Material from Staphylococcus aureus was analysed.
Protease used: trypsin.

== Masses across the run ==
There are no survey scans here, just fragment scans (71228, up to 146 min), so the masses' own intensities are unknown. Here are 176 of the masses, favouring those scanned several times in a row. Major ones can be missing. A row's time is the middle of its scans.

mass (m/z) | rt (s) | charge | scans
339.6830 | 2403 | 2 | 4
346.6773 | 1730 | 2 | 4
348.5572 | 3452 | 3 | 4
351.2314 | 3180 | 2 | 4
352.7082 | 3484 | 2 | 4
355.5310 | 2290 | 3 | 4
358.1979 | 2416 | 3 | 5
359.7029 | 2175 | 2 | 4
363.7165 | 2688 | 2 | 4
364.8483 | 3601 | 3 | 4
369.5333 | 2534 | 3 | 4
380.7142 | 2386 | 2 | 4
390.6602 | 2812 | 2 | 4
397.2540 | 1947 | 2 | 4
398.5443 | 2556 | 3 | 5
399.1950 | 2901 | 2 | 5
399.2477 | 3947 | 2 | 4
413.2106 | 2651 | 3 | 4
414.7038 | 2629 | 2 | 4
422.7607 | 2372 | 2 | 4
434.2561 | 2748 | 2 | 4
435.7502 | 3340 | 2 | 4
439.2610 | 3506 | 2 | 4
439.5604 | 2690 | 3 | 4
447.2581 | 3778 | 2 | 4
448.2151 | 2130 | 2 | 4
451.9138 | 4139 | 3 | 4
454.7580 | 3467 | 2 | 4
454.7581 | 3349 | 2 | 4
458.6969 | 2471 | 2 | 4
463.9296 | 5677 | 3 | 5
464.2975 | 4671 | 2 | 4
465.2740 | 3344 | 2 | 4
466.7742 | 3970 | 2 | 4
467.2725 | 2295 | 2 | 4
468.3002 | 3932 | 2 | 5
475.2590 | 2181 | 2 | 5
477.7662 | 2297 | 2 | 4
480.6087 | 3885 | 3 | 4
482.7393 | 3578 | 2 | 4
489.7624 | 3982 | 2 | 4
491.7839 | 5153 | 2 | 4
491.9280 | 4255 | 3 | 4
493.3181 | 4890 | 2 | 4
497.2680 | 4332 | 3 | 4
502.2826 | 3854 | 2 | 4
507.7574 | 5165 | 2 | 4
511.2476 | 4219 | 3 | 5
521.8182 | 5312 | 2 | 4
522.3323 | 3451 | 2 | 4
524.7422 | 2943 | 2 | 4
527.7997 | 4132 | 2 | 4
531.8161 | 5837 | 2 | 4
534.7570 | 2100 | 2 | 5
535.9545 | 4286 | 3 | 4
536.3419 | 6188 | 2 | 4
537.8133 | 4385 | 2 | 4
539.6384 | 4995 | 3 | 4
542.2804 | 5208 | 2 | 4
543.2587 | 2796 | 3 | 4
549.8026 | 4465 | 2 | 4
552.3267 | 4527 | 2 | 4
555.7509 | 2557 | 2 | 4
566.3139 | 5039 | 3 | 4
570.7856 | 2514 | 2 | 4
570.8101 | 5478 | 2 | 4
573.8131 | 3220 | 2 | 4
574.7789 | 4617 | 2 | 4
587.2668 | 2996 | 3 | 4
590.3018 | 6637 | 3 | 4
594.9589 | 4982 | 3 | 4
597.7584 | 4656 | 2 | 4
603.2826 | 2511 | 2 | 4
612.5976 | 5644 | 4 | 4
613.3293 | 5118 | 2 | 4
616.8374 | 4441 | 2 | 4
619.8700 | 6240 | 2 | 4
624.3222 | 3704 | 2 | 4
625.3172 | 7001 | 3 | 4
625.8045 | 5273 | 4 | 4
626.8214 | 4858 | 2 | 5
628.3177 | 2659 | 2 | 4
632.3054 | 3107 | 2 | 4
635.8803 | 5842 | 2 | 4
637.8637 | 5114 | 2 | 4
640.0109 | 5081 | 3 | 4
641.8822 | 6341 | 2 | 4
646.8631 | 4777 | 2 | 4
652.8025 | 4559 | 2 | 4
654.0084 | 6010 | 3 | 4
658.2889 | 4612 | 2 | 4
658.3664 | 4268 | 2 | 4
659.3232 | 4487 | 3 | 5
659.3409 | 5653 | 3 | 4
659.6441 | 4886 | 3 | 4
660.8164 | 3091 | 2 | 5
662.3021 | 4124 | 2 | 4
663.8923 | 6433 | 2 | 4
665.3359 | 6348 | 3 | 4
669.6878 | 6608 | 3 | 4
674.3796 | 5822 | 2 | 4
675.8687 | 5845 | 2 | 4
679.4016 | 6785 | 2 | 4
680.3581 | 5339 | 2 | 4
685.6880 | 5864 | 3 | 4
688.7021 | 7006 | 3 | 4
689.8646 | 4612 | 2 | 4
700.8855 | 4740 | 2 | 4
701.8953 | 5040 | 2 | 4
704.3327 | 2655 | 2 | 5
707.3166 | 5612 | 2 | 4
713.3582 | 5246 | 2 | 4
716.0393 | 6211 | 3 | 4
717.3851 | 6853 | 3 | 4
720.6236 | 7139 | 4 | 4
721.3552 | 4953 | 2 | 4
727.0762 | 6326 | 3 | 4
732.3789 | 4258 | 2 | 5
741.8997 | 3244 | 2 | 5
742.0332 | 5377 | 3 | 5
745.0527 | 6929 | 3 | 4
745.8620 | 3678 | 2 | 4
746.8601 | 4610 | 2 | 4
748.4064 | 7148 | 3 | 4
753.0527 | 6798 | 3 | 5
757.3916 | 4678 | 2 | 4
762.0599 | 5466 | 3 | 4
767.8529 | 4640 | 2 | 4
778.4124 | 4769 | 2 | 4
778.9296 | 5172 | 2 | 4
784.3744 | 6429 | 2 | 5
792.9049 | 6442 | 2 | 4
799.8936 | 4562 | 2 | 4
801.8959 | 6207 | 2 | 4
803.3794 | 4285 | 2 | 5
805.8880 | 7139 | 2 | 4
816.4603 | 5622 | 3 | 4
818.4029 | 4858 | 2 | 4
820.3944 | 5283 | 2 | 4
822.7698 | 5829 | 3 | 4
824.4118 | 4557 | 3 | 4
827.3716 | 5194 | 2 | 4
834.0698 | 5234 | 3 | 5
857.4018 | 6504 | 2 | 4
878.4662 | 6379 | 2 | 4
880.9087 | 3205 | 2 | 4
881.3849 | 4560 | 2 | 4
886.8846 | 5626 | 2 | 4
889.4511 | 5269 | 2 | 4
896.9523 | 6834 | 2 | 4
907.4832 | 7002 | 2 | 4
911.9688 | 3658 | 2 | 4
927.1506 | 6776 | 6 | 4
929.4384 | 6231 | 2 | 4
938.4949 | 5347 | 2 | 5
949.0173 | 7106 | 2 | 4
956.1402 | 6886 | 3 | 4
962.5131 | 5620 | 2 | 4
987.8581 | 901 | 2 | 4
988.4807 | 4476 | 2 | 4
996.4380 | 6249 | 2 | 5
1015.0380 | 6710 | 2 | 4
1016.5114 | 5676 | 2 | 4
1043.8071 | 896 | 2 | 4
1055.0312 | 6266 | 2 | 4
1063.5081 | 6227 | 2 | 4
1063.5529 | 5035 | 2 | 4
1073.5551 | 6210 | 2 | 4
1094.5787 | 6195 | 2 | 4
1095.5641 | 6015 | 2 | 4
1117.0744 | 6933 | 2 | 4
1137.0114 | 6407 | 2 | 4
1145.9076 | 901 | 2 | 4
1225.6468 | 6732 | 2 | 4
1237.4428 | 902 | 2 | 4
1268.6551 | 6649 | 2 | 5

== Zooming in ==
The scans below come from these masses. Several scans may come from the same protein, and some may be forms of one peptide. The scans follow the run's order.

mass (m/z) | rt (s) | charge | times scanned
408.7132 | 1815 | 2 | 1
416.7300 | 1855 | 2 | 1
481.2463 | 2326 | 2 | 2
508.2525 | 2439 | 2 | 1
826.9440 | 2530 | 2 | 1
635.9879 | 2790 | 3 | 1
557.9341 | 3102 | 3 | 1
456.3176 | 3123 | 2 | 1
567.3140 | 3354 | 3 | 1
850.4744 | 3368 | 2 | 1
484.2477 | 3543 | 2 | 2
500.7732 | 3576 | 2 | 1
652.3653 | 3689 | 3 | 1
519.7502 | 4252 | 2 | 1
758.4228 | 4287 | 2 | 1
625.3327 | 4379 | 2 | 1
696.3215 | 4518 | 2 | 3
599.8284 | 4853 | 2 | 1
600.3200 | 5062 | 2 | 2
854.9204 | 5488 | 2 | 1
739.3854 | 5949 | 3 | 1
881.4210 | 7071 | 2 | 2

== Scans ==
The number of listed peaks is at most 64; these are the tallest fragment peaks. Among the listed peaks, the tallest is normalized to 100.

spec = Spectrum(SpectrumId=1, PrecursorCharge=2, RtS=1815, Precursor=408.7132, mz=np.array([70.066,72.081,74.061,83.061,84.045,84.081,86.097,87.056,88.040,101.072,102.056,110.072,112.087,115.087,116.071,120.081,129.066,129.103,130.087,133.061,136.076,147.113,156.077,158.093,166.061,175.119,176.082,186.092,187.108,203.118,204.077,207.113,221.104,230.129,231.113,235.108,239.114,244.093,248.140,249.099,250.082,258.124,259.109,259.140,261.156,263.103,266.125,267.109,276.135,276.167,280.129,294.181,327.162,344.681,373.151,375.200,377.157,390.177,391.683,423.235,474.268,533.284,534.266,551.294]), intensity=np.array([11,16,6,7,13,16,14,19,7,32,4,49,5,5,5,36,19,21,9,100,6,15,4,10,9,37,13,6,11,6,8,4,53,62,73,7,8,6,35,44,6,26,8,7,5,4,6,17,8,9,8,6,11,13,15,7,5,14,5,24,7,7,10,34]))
Putative peptide: GADVVNNK 90%
Source protein: Bifunctional autolysin (atl, P0C5Z8)
Assignments:
m/z 147.113: y1
m/z 261.156: y2
m/z 375.200: y3
m/z 474.268: y4
m/z 129.066: b2
m/z 244.093: b3
m/z 129.103: y1-H2O
m/z 130.087: y1-NH3
m/z 101.072: a2
m/z 72.081: immonium V
m/z 84.081: immonium K-NH3
m/z 87.056: immonium N
m/z 88.040: immonium D

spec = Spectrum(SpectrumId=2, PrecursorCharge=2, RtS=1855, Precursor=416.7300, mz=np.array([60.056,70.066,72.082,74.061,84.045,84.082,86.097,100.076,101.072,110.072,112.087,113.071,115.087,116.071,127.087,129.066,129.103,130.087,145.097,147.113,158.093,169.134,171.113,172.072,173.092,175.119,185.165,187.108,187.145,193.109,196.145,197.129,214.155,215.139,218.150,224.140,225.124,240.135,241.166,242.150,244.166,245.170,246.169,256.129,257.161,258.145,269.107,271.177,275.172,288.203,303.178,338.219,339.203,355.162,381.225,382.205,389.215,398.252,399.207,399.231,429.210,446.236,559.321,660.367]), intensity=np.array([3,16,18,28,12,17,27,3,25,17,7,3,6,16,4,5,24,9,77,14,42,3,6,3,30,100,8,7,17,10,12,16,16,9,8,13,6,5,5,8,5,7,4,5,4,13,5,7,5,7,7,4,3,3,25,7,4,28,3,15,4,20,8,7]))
Putative peptide: TATLGNQK 99%
Source protein: Bifunctional autolysin (atl, P0C5Z8)
Assignments:
m/z 147.113: y1
m/z 275.172: y2
m/z 389.215: y3
m/z 446.236: y4
m/z 559.321: y5
m/z 660.367: y6
m/z 173.092: b2
m/z 129.103: y1-H2O
m/z 130.087: y1-NH3
m/z 257.161: y2-H2O
m/z 258.145: y2-NH3
m/z 429.210: y4-NH3
m/z 256.129: b3-H2O
m/z 74.061: a1
m/z 145.097: a2
m/z 84.045: immonium Q-NH3
m/z 84.082: immonium K-NH3
m/z 86.097: immonium L/I
m/z 101.072: immonium Q

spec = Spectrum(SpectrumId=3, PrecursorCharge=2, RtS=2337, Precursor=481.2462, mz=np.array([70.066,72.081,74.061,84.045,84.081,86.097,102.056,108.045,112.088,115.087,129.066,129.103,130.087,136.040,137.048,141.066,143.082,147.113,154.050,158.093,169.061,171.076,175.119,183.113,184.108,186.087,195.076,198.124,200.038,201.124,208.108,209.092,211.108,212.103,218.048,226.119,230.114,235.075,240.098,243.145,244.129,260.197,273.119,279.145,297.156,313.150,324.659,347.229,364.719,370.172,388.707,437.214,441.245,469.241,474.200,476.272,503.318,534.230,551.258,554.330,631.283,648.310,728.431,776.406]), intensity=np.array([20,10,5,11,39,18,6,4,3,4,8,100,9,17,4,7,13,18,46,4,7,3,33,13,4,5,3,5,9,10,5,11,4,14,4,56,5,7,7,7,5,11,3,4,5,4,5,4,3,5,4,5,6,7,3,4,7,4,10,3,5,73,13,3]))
Putative peptide: EQEVESIK 65%; alternatively anything else 35%
Source protein: Na(+)/H(+) antiporter subunit E1 (mnhE1, P60690), if the peptide is right
Assignments:
m/z 147.113: y1
m/z 260.197: y2
m/z 347.229: y3
m/z 476.272: y4
m/z 129.103: y1-H2O
m/z 130.087: y1-NH3
m/z 240.098: b2-H2O
m/z 102.056: a1
m/z 230.114: a2
m/z 72.081: immonium V
m/z 84.045: immonium E-H2O
m/z 84.081: immonium K-NH3
m/z 86.097: immonium L/I

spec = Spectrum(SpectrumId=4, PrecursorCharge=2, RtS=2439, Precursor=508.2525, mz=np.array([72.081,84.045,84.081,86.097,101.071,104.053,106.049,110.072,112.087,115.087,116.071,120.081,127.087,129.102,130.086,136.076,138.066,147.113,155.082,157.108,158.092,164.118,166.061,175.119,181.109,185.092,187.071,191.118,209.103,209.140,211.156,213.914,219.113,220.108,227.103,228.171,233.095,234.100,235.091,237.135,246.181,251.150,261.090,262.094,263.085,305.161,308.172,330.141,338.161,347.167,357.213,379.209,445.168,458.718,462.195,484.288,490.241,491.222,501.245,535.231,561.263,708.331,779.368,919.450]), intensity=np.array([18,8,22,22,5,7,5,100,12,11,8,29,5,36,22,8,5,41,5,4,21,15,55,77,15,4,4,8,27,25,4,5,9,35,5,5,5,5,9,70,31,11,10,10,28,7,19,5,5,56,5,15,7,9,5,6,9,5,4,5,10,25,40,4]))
Putative peptide: VHAFVDGDR 99%
Source protein: Bifunctional autolysin (atl, P0C5Z8)
Assignments:
m/z 175.119: y1
m/z 347.167: y3
m/z 462.195: y4
m/z 561.263: y5
m/z 708.331: y6
m/z 779.368: y7
m/z 458.718: y8^2+
m/z 237.135: b2
m/z 308.172: b3
m/z 157.108: y1-H2O
m/z 158.092: y1-NH3
m/z 330.141: y3-NH3
m/z 445.168: y4-NH3
m/z 209.140: a2
m/z 181.109: int(HA-CO)
m/z 191.118: int(AF-CO)
m/z 209.103: int(HA)
m/z 219.113: int(AF)
m/z 72.081: immonium V
m/z 110.072: immonium H
m/z 112.087: immonium R-NH3
m/z 120.081: immonium F

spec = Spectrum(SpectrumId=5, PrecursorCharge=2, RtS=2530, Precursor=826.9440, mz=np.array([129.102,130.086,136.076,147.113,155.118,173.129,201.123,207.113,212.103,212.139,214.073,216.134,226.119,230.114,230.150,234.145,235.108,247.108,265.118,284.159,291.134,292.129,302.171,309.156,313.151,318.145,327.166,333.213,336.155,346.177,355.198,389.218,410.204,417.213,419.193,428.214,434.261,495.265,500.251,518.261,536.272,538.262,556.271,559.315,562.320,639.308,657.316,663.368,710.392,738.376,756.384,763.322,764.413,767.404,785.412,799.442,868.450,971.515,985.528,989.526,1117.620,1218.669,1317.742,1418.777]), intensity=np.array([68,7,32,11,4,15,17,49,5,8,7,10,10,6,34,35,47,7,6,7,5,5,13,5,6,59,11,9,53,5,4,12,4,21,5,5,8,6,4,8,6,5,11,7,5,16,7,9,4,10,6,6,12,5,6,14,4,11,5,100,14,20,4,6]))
Putative peptide: AYTVTKPQTTQTVSK 99%
Source protein: Bifunctional autolysin (atl, P0C5Z8)
Assignments:
m/z 147.113: y1
m/z 234.145: y2
m/z 333.213: y3
m/z 434.261: y4
m/z 562.320: y5
m/z 663.368: y6
m/z 764.413: y7
m/z 989.526: y9
m/z 495.265: y9^2+
m/z 1117.620: y10
m/z 559.315: y10^2+
m/z 1218.669: y11
m/z 1317.742: y12
m/z 1418.777: y13
m/z 235.108: b2
m/z 336.155: b3
m/z 536.272: b5
m/z 129.102: y1-H2O
m/z 130.086: y1-NH3
m/z 216.134: y2-H2O
m/z 971.515: y9-H2O
m/z 318.145: b3-H2O
m/z 417.213: b4-H2O
m/z 518.261: b5-H2O
m/z 207.113: a2
m/z 173.129: int(TV-CO)
m/z 201.123: int(TV)
m/z 212.103: int(QT-H2O)
m/z 212.139: int(TK-H2O)
m/z 226.119: int(PQ)
m/z 230.114: int(QT)
m/z 230.150: int(TK)
m/z 247.108: int(YT-H2O)
m/z 265.118: int(YT)
m/z 284.159: int(TVT-H2O)
m/z 302.171: int(TVT)
m/z 309.156: int(PQT-H2O)
m/z 327.166: int(PQT)
m/z 428.214: int(PQTT)
m/z 556.271: int(PQTTQ)
m/z 657.316: int(PQTTQT)
m/z 136.076: immonium Y

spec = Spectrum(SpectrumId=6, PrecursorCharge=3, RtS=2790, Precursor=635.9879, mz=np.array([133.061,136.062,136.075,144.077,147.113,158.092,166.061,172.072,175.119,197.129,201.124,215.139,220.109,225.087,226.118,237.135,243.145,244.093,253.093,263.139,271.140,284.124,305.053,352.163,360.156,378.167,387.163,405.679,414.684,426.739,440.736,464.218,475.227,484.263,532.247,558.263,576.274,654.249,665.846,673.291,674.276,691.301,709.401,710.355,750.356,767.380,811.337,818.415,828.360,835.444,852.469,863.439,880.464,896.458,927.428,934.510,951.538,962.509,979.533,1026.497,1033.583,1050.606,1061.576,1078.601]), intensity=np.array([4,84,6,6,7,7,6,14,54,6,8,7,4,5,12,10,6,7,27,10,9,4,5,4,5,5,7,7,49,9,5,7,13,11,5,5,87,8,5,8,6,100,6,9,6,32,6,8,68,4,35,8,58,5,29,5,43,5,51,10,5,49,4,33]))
Putative peptide: NGVGRPEGIVVHDTANDR 99%
Source protein: Bifunctional autolysin (atl, P0C5Z8)
Assignments:
m/z 175.119: y1
m/z 475.227: y4
m/z 576.274: y5
m/z 691.301: y6
m/z 828.360: y7
m/z 414.684: y7^2+
m/z 927.428: y8
m/z 464.218: y8^2+
m/z 1026.497: y9
m/z 818.415: y15^2+
m/z 896.458: y17^2+
m/z 172.072: b2
m/z 271.140: b3
m/z 484.263: b5
m/z 710.355: b7
m/z 767.380: b8
m/z 880.464: b9
m/z 440.736: b9^2+
m/z 979.533: b10
m/z 1078.601: b11
m/z 665.846: b13^2+
m/z 158.092: y1-NH3
m/z 387.163: y3-NH3
m/z 558.263: y5-H2O
m/z 673.291: y6-H2O
m/z 674.276: y6-NH3
m/z 811.337: y7-NH3
m/z 405.679: y7-H2O^2+
m/z 750.356: b8-NH3
m/z 863.439: b9-NH3
m/z 962.509: b10-NH3
m/z 1061.576: b11-NH3
m/z 144.077: a2
m/z 243.145: a3
m/z 852.469: a9
m/z 951.538: a10
m/z 1050.606: a11
m/z 237.135: int(VH)
m/z 253.093: int(HD)
m/z 284.124: int(PEG)
m/z 352.163: int(VHD)

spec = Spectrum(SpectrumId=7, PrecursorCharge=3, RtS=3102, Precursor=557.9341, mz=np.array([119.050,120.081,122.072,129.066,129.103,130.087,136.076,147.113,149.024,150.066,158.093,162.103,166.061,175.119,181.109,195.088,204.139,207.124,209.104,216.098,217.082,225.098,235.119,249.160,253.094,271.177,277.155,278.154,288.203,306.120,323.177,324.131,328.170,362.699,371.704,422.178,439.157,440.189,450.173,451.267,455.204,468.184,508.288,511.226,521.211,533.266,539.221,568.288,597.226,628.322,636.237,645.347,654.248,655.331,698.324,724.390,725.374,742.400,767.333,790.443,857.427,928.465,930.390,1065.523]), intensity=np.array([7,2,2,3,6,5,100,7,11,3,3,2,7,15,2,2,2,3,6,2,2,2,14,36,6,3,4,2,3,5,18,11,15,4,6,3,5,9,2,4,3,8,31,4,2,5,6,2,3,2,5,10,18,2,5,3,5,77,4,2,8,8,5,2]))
Putative peptide: YLGGTDHADPHGYLR 99%
Source protein: Bifunctional autolysin (atl, P0C5Z8)
Assignments:
m/z 175.119: y1
m/z 288.203: y2
m/z 451.267: y3
m/z 508.288: y4
m/z 645.347: y5
m/z 323.177: y5^2+
m/z 742.400: y6
m/z 371.704: y6^2+
m/z 857.427: y7
m/z 928.465: y8
m/z 1065.523: y9
m/z 533.266: y9^2+
m/z 698.324: y13^2+
m/z 277.155: b2
m/z 930.390: b9
m/z 158.093: y1-NH3
m/z 271.177: y2-NH3
m/z 628.322: y5-NH3
m/z 725.374: y6-NH3
m/z 249.160: a2
m/z 181.109: int(HA-CO)
m/z 195.088: int(HG)
m/z 207.124: int(PH-CO)
m/z 209.104: int(HA)
m/z 216.098: int(GGT)
m/z 217.082: int(TD)
m/z 225.098: int(DH-CO)
m/z 235.119: int(PH)
m/z 253.094: int(DH)
m/z 324.131: int(DHA)
m/z 439.157: int(DHAD)
m/z 455.204: int(PHGY)
m/z 568.288: int(PHGYL)
m/z 136.076: immonium Y

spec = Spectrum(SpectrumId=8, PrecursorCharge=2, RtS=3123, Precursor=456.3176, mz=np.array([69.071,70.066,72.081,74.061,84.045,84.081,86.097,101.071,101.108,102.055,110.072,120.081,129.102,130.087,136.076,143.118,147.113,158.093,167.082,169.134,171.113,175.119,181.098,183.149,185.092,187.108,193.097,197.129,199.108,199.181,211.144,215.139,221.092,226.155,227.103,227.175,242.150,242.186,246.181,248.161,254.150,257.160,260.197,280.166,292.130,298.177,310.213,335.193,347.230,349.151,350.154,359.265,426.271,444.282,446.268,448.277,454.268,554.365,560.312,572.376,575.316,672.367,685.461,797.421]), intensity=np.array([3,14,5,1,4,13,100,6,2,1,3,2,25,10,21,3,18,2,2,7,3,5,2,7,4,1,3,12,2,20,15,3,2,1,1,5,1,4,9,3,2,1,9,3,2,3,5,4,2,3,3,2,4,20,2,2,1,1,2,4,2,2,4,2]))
Putative peptide: IIIKPSIK 98%
Source protein: Na(+)/H(+) antiporter subunit E1 (mnhE1, P60690)
Assignments:
m/z 147.113: y1
m/z 260.197: y2
m/z 347.230: y3
m/z 444.282: y4
m/z 572.376: y5
m/z 685.461: y6
m/z 227.175: b2
m/z 129.102: y1-H2O
m/z 130.087: y1-NH3
m/z 242.186: y2-H2O
m/z 426.271: y4-H2O
m/z 554.365: y5-H2O
m/z 199.181: a2
m/z 167.082: int(PS-H2O)
m/z 185.092: int(PS)
m/z 226.155: int(KP)
m/z 280.166: int(PSI-H2O)
m/z 298.177: int(PSI)
m/z 70.066: immonium P
m/z 84.081: immonium K-NH3
m/z 86.097: immonium L/I
m/z 101.108: immonium K

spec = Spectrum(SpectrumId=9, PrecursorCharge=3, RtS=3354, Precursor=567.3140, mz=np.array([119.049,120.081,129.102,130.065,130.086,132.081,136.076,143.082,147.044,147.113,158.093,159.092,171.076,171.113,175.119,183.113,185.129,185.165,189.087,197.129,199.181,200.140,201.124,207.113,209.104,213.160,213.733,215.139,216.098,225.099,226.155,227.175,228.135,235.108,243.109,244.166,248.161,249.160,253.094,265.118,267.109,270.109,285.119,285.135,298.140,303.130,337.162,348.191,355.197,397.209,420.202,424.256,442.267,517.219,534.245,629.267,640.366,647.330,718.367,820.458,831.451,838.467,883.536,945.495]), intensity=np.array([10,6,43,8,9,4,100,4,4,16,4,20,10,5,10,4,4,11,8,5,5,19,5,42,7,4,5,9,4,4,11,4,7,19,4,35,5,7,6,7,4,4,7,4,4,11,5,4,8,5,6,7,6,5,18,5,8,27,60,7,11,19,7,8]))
Putative peptide: AYLVDTAKPTPTPTPK 90%
Source protein: a variant or close relative of Bifunctional autolysin (atl, P0C5Z8)
Assignments:
m/z 147.113: y1
m/z 244.166: y2
m/z 442.267: y4
m/z 640.366: y6
m/z 838.467: y8
m/z 235.108: b2
m/z 348.191: b3
m/z 129.102: y1-H2O
m/z 130.086: y1-NH3
m/z 226.155: y2-H2O
m/z 424.256: y4-H2O
m/z 820.458: y8-H2O
m/z 207.113: a2
m/z 397.209: int(PTPT)
m/z 136.076: immonium Y

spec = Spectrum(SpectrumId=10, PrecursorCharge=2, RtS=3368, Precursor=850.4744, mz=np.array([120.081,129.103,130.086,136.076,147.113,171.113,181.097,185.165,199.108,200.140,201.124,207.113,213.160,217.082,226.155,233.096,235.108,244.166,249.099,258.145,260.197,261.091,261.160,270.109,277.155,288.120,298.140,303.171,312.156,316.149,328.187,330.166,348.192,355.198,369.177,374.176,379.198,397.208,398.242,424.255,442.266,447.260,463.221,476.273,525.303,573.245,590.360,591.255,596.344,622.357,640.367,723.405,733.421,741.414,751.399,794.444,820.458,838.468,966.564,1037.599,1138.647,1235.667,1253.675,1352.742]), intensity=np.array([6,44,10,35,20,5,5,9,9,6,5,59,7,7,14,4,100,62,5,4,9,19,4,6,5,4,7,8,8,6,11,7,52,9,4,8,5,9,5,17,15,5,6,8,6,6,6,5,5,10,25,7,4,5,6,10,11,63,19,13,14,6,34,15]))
The same neutral mass as scan 9, at another charge and at about the same time. The peaks in common include scan 9's b2, b3, y1, y2, y4, y6 and y8.
Putative peptide: AYLVDTAKPTPTPTPK 90%
Source protein: a variant or close relative of Bifunctional autolysin (atl, P0C5Z8)
Assignments:
m/z 147.113: y1
m/z 244.166: y2
m/z 442.266: y4
m/z 640.367: y6
m/z 741.414: y7
m/z 838.468: y8
m/z 966.564: y9
m/z 1037.599: y10
m/z 1138.647: y11
m/z 1253.675: y12
m/z 1352.742: y13
m/z 733.421: y14^2+
m/z 235.108: b2
m/z 348.192: b3
m/z 447.260: b4
m/z 129.103: y1-H2O
m/z 130.086: y1-NH3
m/z 226.155: y2-H2O
m/z 328.187: y3-NH3
m/z 424.255: y4-H2O
m/z 525.303: y5-H2O
m/z 622.357: y6-H2O
m/z 723.405: y7-H2O
m/z 820.458: y8-H2O
m/z 1235.667: y12-H2O
m/z 207.113: a2
m/z 171.113: int(PT-CO)
m/z 181.097: int(PT-H2O)
m/z 185.165: int(LV-CO)
m/z 199.108: int(PT)
m/z 200.140: int(AK)
m/z 213.160: int(LV)
m/z 217.082: int(DT)
m/z 270.109: int(DTA-H2O)
m/z 277.155: int(YL)
m/z 288.120: int(DTA)
m/z 298.140: int(VDT-H2O)
m/z 316.149: int(VDT)
m/z 397.208: int(PTPT)
m/z 398.242: int(TAKP)
m/z 136.076: immonium Y

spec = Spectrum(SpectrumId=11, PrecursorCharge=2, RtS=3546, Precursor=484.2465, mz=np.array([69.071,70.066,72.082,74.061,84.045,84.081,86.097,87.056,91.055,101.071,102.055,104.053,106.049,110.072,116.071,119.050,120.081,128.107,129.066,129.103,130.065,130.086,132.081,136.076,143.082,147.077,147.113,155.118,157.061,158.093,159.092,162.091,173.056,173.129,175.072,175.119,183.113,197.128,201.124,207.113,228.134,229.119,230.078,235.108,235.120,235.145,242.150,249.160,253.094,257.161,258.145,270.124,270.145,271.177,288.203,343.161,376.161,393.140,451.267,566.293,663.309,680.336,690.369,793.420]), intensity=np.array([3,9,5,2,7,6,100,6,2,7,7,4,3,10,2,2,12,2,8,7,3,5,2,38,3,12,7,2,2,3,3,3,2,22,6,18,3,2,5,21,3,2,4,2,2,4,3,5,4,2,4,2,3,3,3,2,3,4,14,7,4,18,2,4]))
Putative peptide: SSINDYIR 99%
Source protein: Bifunctional autolysin (atl, P0C5Z8)
Assignments:
m/z 175.119: y1
m/z 288.203: y2
m/z 451.267: y3
m/z 566.293: y4
m/z 680.336: y5
m/z 793.420: y6
m/z 175.072: b2
m/z 158.093: y1-NH3
m/z 271.177: y2-NH3
m/z 663.309: y5-NH3
m/z 157.061: b2-H2O
m/z 270.145: b3-H2O
m/z 147.077: a2
m/z 173.129: int(SI-CO)
m/z 183.113: int(SI-H2O)
m/z 201.124: int(SI)
m/z 228.134: int(IN)
m/z 230.078: int(ND)
m/z 343.161: int(IND)
m/z 393.140: int(NDY)
m/z 86.097: immonium L/I
m/z 87.056: immonium N
m/z 136.076: immonium Y

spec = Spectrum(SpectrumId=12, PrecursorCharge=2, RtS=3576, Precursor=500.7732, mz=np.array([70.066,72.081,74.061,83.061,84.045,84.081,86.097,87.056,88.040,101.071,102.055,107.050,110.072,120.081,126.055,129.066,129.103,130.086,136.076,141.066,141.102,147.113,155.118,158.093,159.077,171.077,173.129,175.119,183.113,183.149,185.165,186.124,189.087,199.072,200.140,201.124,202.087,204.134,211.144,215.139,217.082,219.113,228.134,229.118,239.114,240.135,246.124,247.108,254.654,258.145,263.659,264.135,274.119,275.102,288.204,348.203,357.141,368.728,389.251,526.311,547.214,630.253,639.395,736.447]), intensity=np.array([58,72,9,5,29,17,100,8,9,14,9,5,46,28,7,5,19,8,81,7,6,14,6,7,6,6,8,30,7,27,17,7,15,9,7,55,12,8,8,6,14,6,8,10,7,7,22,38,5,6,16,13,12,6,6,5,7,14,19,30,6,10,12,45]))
Putative peptide: DLNVQNLGK 90%
Source protein: Bifunctional autolysin (atl, P0C5Z8)
Assignments:
m/z 147.113: y1
m/z 204.134: y2
m/z 229.118: b2
m/z 129.103: y1-H2O
m/z 130.086: y1-NH3
m/z 186.124: y2-H2O
m/z 88.040: a1
m/z 201.124: a2
m/z 72.081: immonium V
m/z 84.045: immonium Q-NH3
m/z 84.081: immonium K-NH3
m/z 86.097: immonium L/I
m/z 87.056: immonium N
m/z 101.071: immonium Q

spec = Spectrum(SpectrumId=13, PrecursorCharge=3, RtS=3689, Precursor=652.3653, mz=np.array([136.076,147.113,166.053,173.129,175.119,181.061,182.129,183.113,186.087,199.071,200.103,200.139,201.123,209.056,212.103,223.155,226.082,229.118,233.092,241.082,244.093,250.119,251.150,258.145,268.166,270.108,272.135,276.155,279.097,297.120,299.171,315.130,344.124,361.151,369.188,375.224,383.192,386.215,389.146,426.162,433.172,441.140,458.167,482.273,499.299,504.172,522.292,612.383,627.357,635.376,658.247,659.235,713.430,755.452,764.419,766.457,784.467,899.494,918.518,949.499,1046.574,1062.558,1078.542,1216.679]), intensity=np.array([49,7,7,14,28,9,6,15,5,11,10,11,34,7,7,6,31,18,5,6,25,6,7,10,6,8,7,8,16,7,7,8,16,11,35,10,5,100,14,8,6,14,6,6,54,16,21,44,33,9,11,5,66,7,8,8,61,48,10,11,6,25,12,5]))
Putative peptide: QVAQIQAGLQYKPQVQR 40%; alternatively QVAQLQAGLQYKPQVQR 40%; alternatively anything else 20%
Source protein: Bifunctional autolysin (atl, P0C5Z8), if the peptide is right
Assignments (top candidate):
m/z 175.119: y1
m/z 627.357: y5
m/z 755.452: y6
m/z 918.518: y7
m/z 1046.574: y8
m/z 1216.679: y10
m/z 299.171: b3
m/z 200.139: a2
m/z 136.076: immonium Y

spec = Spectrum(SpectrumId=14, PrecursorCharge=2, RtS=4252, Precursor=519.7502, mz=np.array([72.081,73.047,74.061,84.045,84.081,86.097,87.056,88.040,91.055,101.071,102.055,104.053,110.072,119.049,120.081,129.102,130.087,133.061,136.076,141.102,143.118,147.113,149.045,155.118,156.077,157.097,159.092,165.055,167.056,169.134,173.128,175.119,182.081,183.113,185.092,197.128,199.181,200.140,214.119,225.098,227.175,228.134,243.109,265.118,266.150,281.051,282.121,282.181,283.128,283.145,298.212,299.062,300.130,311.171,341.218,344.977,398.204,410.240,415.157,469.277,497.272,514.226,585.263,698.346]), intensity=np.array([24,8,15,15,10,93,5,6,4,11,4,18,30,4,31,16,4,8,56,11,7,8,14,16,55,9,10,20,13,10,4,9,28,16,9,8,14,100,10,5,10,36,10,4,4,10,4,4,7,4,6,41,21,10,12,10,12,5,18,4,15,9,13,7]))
Putative peptide: SPVNVMQTY 85%; alternatively anything else 15%
Source protein: Bifunctional autolysin (atl, P0C5Z8)
Assignments:
m/z 182.081: y1
m/z 283.128: y2
m/z 185.092: b2
m/z 398.204: b4
m/z 497.272: b5
m/z 265.118: y2-H2O
m/z 266.150: b3-H2O
m/z 157.097: a2
m/z 469.277: a5
m/z 72.081: immonium V
m/z 74.061: immonium T
m/z 84.045: immonium Q-NH3
m/z 87.056: immonium N
m/z 101.071: immonium Q
m/z 104.053: immonium M
m/z 136.076: immonium Y

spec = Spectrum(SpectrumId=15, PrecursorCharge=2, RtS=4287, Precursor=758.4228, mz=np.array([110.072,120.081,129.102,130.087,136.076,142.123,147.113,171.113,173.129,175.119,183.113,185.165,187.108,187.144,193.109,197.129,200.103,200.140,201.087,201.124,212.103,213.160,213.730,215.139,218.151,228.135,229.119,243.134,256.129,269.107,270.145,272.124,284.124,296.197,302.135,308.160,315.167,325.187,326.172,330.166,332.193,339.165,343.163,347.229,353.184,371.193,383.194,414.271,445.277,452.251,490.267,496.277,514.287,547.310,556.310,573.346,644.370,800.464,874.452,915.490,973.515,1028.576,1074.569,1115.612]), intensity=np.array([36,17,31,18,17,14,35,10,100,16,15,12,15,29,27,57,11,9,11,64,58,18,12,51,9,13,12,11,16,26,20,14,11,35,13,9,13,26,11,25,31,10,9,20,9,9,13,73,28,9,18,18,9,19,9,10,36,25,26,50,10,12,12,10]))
Putative peptide: LTVSSLN[Deamidated]GVAQINAK 99%
Source protein: Bifunctional autolysin (atl, P0C5Z8)
Assignments:
m/z 147.113: y1
m/z 218.151: y2
m/z 332.193: y3
m/z 445.277: y4
m/z 644.370: y6
m/z 800.464: y8
m/z 915.490: y9
m/z 1028.576: y10
m/z 1115.612: y11
m/z 215.139: b2
m/z 129.102: y1-H2O
m/z 130.087: y1-NH3
m/z 200.140: y2-H2O
m/z 201.124: y2-NH3
m/z 315.167: y3-NH3
m/z 556.310: y5-NH3
m/z 197.129: b2-H2O
m/z 296.197: b3-H2O
m/z 187.144: a2
m/z 228.135: int(GVA)
m/z 272.124: int(N[Deamidated]GV)
m/z 343.163: int(N[Deamidated]GVA)

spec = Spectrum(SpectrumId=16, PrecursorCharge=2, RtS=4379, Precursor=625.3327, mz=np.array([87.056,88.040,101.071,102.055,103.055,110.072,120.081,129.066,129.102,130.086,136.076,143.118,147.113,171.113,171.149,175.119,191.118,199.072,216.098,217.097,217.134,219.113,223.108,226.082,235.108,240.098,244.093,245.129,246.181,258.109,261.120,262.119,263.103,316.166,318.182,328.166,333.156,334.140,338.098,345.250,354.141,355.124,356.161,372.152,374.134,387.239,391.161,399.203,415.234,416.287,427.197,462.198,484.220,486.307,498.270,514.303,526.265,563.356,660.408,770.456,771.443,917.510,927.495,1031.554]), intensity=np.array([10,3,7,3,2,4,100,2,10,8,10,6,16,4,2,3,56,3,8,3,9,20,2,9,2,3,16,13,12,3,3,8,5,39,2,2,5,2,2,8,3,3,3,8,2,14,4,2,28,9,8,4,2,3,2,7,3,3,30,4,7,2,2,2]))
Putative peptide: AFNEQPFAVVK 99%
Source protein: Bifunctional autolysin (atl, P0C5Z8)
Assignments:
m/z 147.113: y1
m/z 246.181: y2
m/z 345.250: y3
m/z 416.287: y4
m/z 563.356: y5
m/z 660.408: y6
m/z 917.510: y8
m/z 1031.554: y9
m/z 219.113: b2
m/z 333.156: b3
m/z 462.198: b4
m/z 129.102: y1-H2O
m/z 130.086: y1-NH3
m/z 771.443: y7-NH3
m/z 191.118: a2
m/z 143.118: int(AV-CO)
m/z 171.113: int(AV)
m/z 216.098: int(NE-CO)
m/z 217.134: int(PF-CO)
m/z 226.082: int(NE-H2O)
m/z 240.098: int(EQ-H2O)
m/z 244.093: int(NE)
m/z 245.129: int(PF)
m/z 258.109: int(EQ)
m/z 262.119: int(FN)
m/z 316.166: int(PFA)
m/z 318.182: int(FAV)
m/z 354.141: int(NEQ-H2O)
m/z 372.152: int(NEQ)
m/z 391.161: int(FNE)
m/z 415.234: int(PFAV)
m/z 514.303: int(PFAVV)
m/z 87.056: immonium N
m/z 101.071: immonium Q
m/z 102.055: immonium E
m/z 120.081: immonium F

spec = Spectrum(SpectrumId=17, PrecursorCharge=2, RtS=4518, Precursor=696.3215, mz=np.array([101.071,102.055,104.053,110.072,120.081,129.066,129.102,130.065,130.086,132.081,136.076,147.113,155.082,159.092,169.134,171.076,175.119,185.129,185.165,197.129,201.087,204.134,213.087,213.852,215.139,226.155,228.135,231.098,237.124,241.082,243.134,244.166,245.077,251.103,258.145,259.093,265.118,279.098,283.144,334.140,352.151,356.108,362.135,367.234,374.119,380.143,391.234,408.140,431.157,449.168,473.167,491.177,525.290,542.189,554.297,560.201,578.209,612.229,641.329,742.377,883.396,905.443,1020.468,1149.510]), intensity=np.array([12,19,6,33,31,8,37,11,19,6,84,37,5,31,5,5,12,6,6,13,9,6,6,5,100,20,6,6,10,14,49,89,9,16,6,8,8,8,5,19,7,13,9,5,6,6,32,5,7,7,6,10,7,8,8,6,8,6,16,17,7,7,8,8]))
Putative peptide: IEEDYTSYFPK 99%
Source protein: Bifunctional autolysin (atl, P0C5Z8)
Assignments:
m/z 147.113: y1
m/z 244.166: y2
m/z 391.234: y3
m/z 554.297: y4
m/z 641.329: y5
m/z 742.377: y6
m/z 905.443: y7
m/z 1020.468: y8
m/z 1149.510: y9
m/z 243.134: b2
m/z 129.102: y1-H2O
m/z 130.086: y1-NH3
m/z 226.155: y2-H2O
m/z 215.139: a2
m/z 231.098: int(EE-CO)
m/z 237.124: int(YT-CO)
m/z 241.082: int(EE-H2O)
m/z 245.077: int(ED)
m/z 251.103: int(SY)
m/z 259.093: int(EE)
m/z 265.118: int(YT)
m/z 279.098: int(DY)
m/z 334.140: int(YTS-H2O)
m/z 352.151: int(YTS)
m/z 356.108: int(EED-H2O)
m/z 362.135: int(DYT-H2O)
m/z 374.119: int(EED)
m/z 380.143: int(DYT)
m/z 408.140: int(EDY)
m/z 102.055: immonium E
m/z 120.081: immonium F
m/z 136.076: immonium Y

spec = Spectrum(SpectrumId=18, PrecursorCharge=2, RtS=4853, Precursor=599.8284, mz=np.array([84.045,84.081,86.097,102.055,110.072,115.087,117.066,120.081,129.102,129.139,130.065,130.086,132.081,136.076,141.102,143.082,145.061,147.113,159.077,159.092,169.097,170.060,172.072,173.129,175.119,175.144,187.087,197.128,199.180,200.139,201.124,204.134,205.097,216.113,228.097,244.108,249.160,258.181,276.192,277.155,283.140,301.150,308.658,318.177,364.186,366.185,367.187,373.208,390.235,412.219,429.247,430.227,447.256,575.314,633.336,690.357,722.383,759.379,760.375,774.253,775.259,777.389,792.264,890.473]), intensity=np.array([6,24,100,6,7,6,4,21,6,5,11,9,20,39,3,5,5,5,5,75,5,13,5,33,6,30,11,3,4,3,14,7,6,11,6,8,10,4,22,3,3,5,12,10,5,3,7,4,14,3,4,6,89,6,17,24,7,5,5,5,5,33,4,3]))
Putative peptide: SIYLFGTVNGK 99%
Source protein: Bifunctional autolysin (atl, P0C5Z8)
Assignments:
m/z 147.113: y1
m/z 204.134: y2
m/z 318.177: y3
m/z 575.314: y6
m/z 722.383: y7
m/z 201.124: b2
m/z 364.186: b3
m/z 129.102: y1-H2O
m/z 130.086: y1-NH3
m/z 301.150: y3-NH3
m/z 173.129: a2
m/z 84.081: immonium K-NH3
m/z 86.097: immonium L/I
m/z 120.081: immonium F
m/z 136.076: immonium Y

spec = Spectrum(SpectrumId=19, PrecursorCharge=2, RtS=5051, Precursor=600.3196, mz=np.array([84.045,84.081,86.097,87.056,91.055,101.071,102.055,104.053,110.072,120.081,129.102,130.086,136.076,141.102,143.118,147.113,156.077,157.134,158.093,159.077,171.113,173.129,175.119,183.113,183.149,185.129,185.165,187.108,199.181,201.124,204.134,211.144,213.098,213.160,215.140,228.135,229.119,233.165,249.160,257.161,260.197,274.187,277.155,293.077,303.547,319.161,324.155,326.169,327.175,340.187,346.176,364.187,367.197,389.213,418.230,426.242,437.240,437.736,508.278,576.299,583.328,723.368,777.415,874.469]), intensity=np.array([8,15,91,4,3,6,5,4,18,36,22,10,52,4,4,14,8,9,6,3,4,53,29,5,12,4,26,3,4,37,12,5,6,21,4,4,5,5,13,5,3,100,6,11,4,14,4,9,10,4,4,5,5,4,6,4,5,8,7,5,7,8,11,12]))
Compared with scan 18, this peptide measures about 0.98 Da heavier. Shared peaks include scan 18's b2, b3, y1 and y2. Moved by the same mass: scan 18's y3 to 319.161, y6 to 576.299, y7 to 723.368.
Putative peptide: SIYLFGTVN[Deamidated]GK 99%
Source protein: Bifunctional autolysin (atl, P0C5Z8)
Assignments:
m/z 147.113: y1
m/z 204.134: y2
m/z 319.161: y3
m/z 418.230: y4
m/z 576.299: y6
m/z 723.368: y7
m/z 201.124: b2
m/z 364.187: b3
m/z 129.102: y1-H2O
m/z 130.086: y1-NH3
m/z 187.108: y2-NH3
m/z 183.113: b2-H2O
m/z 346.176: b3-H2O
m/z 173.129: a2
m/z 159.077: int(GT)
m/z 249.160: int(IY-CO)
m/z 277.155: int(IY)
m/z 84.081: immonium K-NH3
m/z 86.097: immonium L/I
m/z 120.081: immonium F
m/z 136.076: immonium Y

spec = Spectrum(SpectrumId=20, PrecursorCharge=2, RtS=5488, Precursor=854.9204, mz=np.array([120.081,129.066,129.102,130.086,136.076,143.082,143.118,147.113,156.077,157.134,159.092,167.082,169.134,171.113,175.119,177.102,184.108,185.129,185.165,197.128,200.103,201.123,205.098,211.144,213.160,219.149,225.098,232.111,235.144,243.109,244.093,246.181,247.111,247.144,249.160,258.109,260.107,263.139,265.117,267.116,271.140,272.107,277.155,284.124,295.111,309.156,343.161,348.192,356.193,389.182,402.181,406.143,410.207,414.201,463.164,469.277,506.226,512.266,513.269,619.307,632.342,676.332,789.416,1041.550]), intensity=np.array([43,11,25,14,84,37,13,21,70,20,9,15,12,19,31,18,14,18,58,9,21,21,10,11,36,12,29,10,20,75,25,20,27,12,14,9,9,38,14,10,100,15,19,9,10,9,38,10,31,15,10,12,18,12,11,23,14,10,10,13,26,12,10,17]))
Putative peptide: AAQMYGINEVYLISH 99%
Source protein: Bifunctional autolysin (atl, P0C5Z8)
Assignments:
m/z 156.077: y1
m/z 243.109: y2
m/z 356.193: y3
m/z 469.277: y4
m/z 632.342: y5
m/z 143.082: b2
m/z 271.140: b3
m/z 402.181: b4
m/z 225.098: y2-H2O
m/z 343.161: int(NEV)
m/z 414.201: int(GINE)
m/z 506.226: int(NEVY)
m/z 136.076: immonium Y

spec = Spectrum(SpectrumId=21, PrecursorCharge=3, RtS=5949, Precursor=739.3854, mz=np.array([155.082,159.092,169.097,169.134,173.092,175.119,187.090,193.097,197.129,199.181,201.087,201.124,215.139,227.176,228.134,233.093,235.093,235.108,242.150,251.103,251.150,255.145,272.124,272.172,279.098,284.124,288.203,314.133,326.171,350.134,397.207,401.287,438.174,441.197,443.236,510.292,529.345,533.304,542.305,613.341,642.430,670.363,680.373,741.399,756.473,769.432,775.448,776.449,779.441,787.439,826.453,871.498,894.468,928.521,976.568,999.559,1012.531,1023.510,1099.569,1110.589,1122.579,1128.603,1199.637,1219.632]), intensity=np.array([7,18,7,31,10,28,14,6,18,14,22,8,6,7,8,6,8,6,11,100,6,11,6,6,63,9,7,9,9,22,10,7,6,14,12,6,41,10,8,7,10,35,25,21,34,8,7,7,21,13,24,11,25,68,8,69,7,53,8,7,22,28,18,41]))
Putative peptide: IIETAPTDYLSWGVGAVGNPR 99%
Source protein: Bifunctional autolysin (atl, P0C5Z8)
Assignments:
m/z 175.119: y1
m/z 272.172: y2
m/z 443.236: y4
m/z 542.305: y5
m/z 613.341: y6
m/z 670.363: y7
m/z 769.432: y8
m/z 826.453: y9
m/z 1012.531: y10
m/z 1099.569: y11
m/z 227.176: b2
m/z 255.145: y2-NH3
m/z 510.292: b5-H2O
m/z 199.181: a2
m/z 159.092: immonium W

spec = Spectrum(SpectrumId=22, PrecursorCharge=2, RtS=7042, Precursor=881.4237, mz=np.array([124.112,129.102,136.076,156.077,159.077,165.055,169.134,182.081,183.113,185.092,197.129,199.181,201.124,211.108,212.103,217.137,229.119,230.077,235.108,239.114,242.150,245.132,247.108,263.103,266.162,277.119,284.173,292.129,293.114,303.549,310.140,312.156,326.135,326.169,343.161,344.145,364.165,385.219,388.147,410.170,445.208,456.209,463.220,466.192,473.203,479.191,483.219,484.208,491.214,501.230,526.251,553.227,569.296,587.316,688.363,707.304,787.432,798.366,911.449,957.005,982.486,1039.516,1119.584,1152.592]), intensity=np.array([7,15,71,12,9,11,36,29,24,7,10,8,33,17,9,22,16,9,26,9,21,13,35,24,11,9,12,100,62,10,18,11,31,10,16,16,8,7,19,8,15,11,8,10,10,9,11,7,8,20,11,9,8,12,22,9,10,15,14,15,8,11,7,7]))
Putative peptide: unknown
Seems to contain ions of: LMVDMAHIAGLVAAGLHPNPVEYADFVTTTTHK [z=4] - b2 245.132, y2 284.173, y3 385.219, y5 587.316, y6 688.363, y7 787.432, b7 798.366, b8 911.449, b9 982.486, b11 1152.592

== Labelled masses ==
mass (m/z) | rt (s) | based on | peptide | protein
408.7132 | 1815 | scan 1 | GADVVNNK | atl
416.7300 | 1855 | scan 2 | TATLGNQK | atl
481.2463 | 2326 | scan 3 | EQEVESIK (uncertain) | mnhE1, if the peptide is right
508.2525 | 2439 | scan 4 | VHAFVDGDR | atl
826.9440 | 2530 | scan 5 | AYTVTKPQTTQTVSK | atl
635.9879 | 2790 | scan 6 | NGVGRPEGIVVHDTANDR | atl
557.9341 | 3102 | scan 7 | YLGGTDHADPHGYLR | atl
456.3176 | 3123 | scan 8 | IIIKPSIK | mnhE1
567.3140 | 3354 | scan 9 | AYLVDTAKPTPTPTPK | a variant or close relative of atl
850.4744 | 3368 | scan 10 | AYLVDTAKPTPTPTPK | a variant or close relative of atl
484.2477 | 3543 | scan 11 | SSINDYIR | atl
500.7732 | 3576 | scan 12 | DLNVQNLGK | atl
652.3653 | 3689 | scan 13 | QVAQIQAGLQYKPQVQR (only a guess) | atl, if the peptide is right
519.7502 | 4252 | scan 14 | SPVNVMQTY | atl
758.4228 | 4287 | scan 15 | LTVSSLN[Deamidated]GVAQINAK | atl
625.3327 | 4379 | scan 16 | AFNEQPFAVVK | atl
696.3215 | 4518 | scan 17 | IEEDYTSYFPK | atl
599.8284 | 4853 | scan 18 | SIYLFGTVNGK | atl
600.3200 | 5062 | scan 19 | SIYLFGTVN[Deamidated]GK | atl
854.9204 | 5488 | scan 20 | AAQMYGINEVYLISH | atl
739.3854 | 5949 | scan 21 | IIETAPTDYLSWGVGAVGNPR | atl
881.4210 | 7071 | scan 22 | unknown | -

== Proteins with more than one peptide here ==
- Scans 1, 2, 4, 5, 6, 7, 9, 10, 11, 12, 14, 15, 16, 17, 18, 19, 20 and 21: 16 peptides of Bifunctional autolysin (atl, P0C5Z8) or of its close relatives. Scan 13 may belong here too.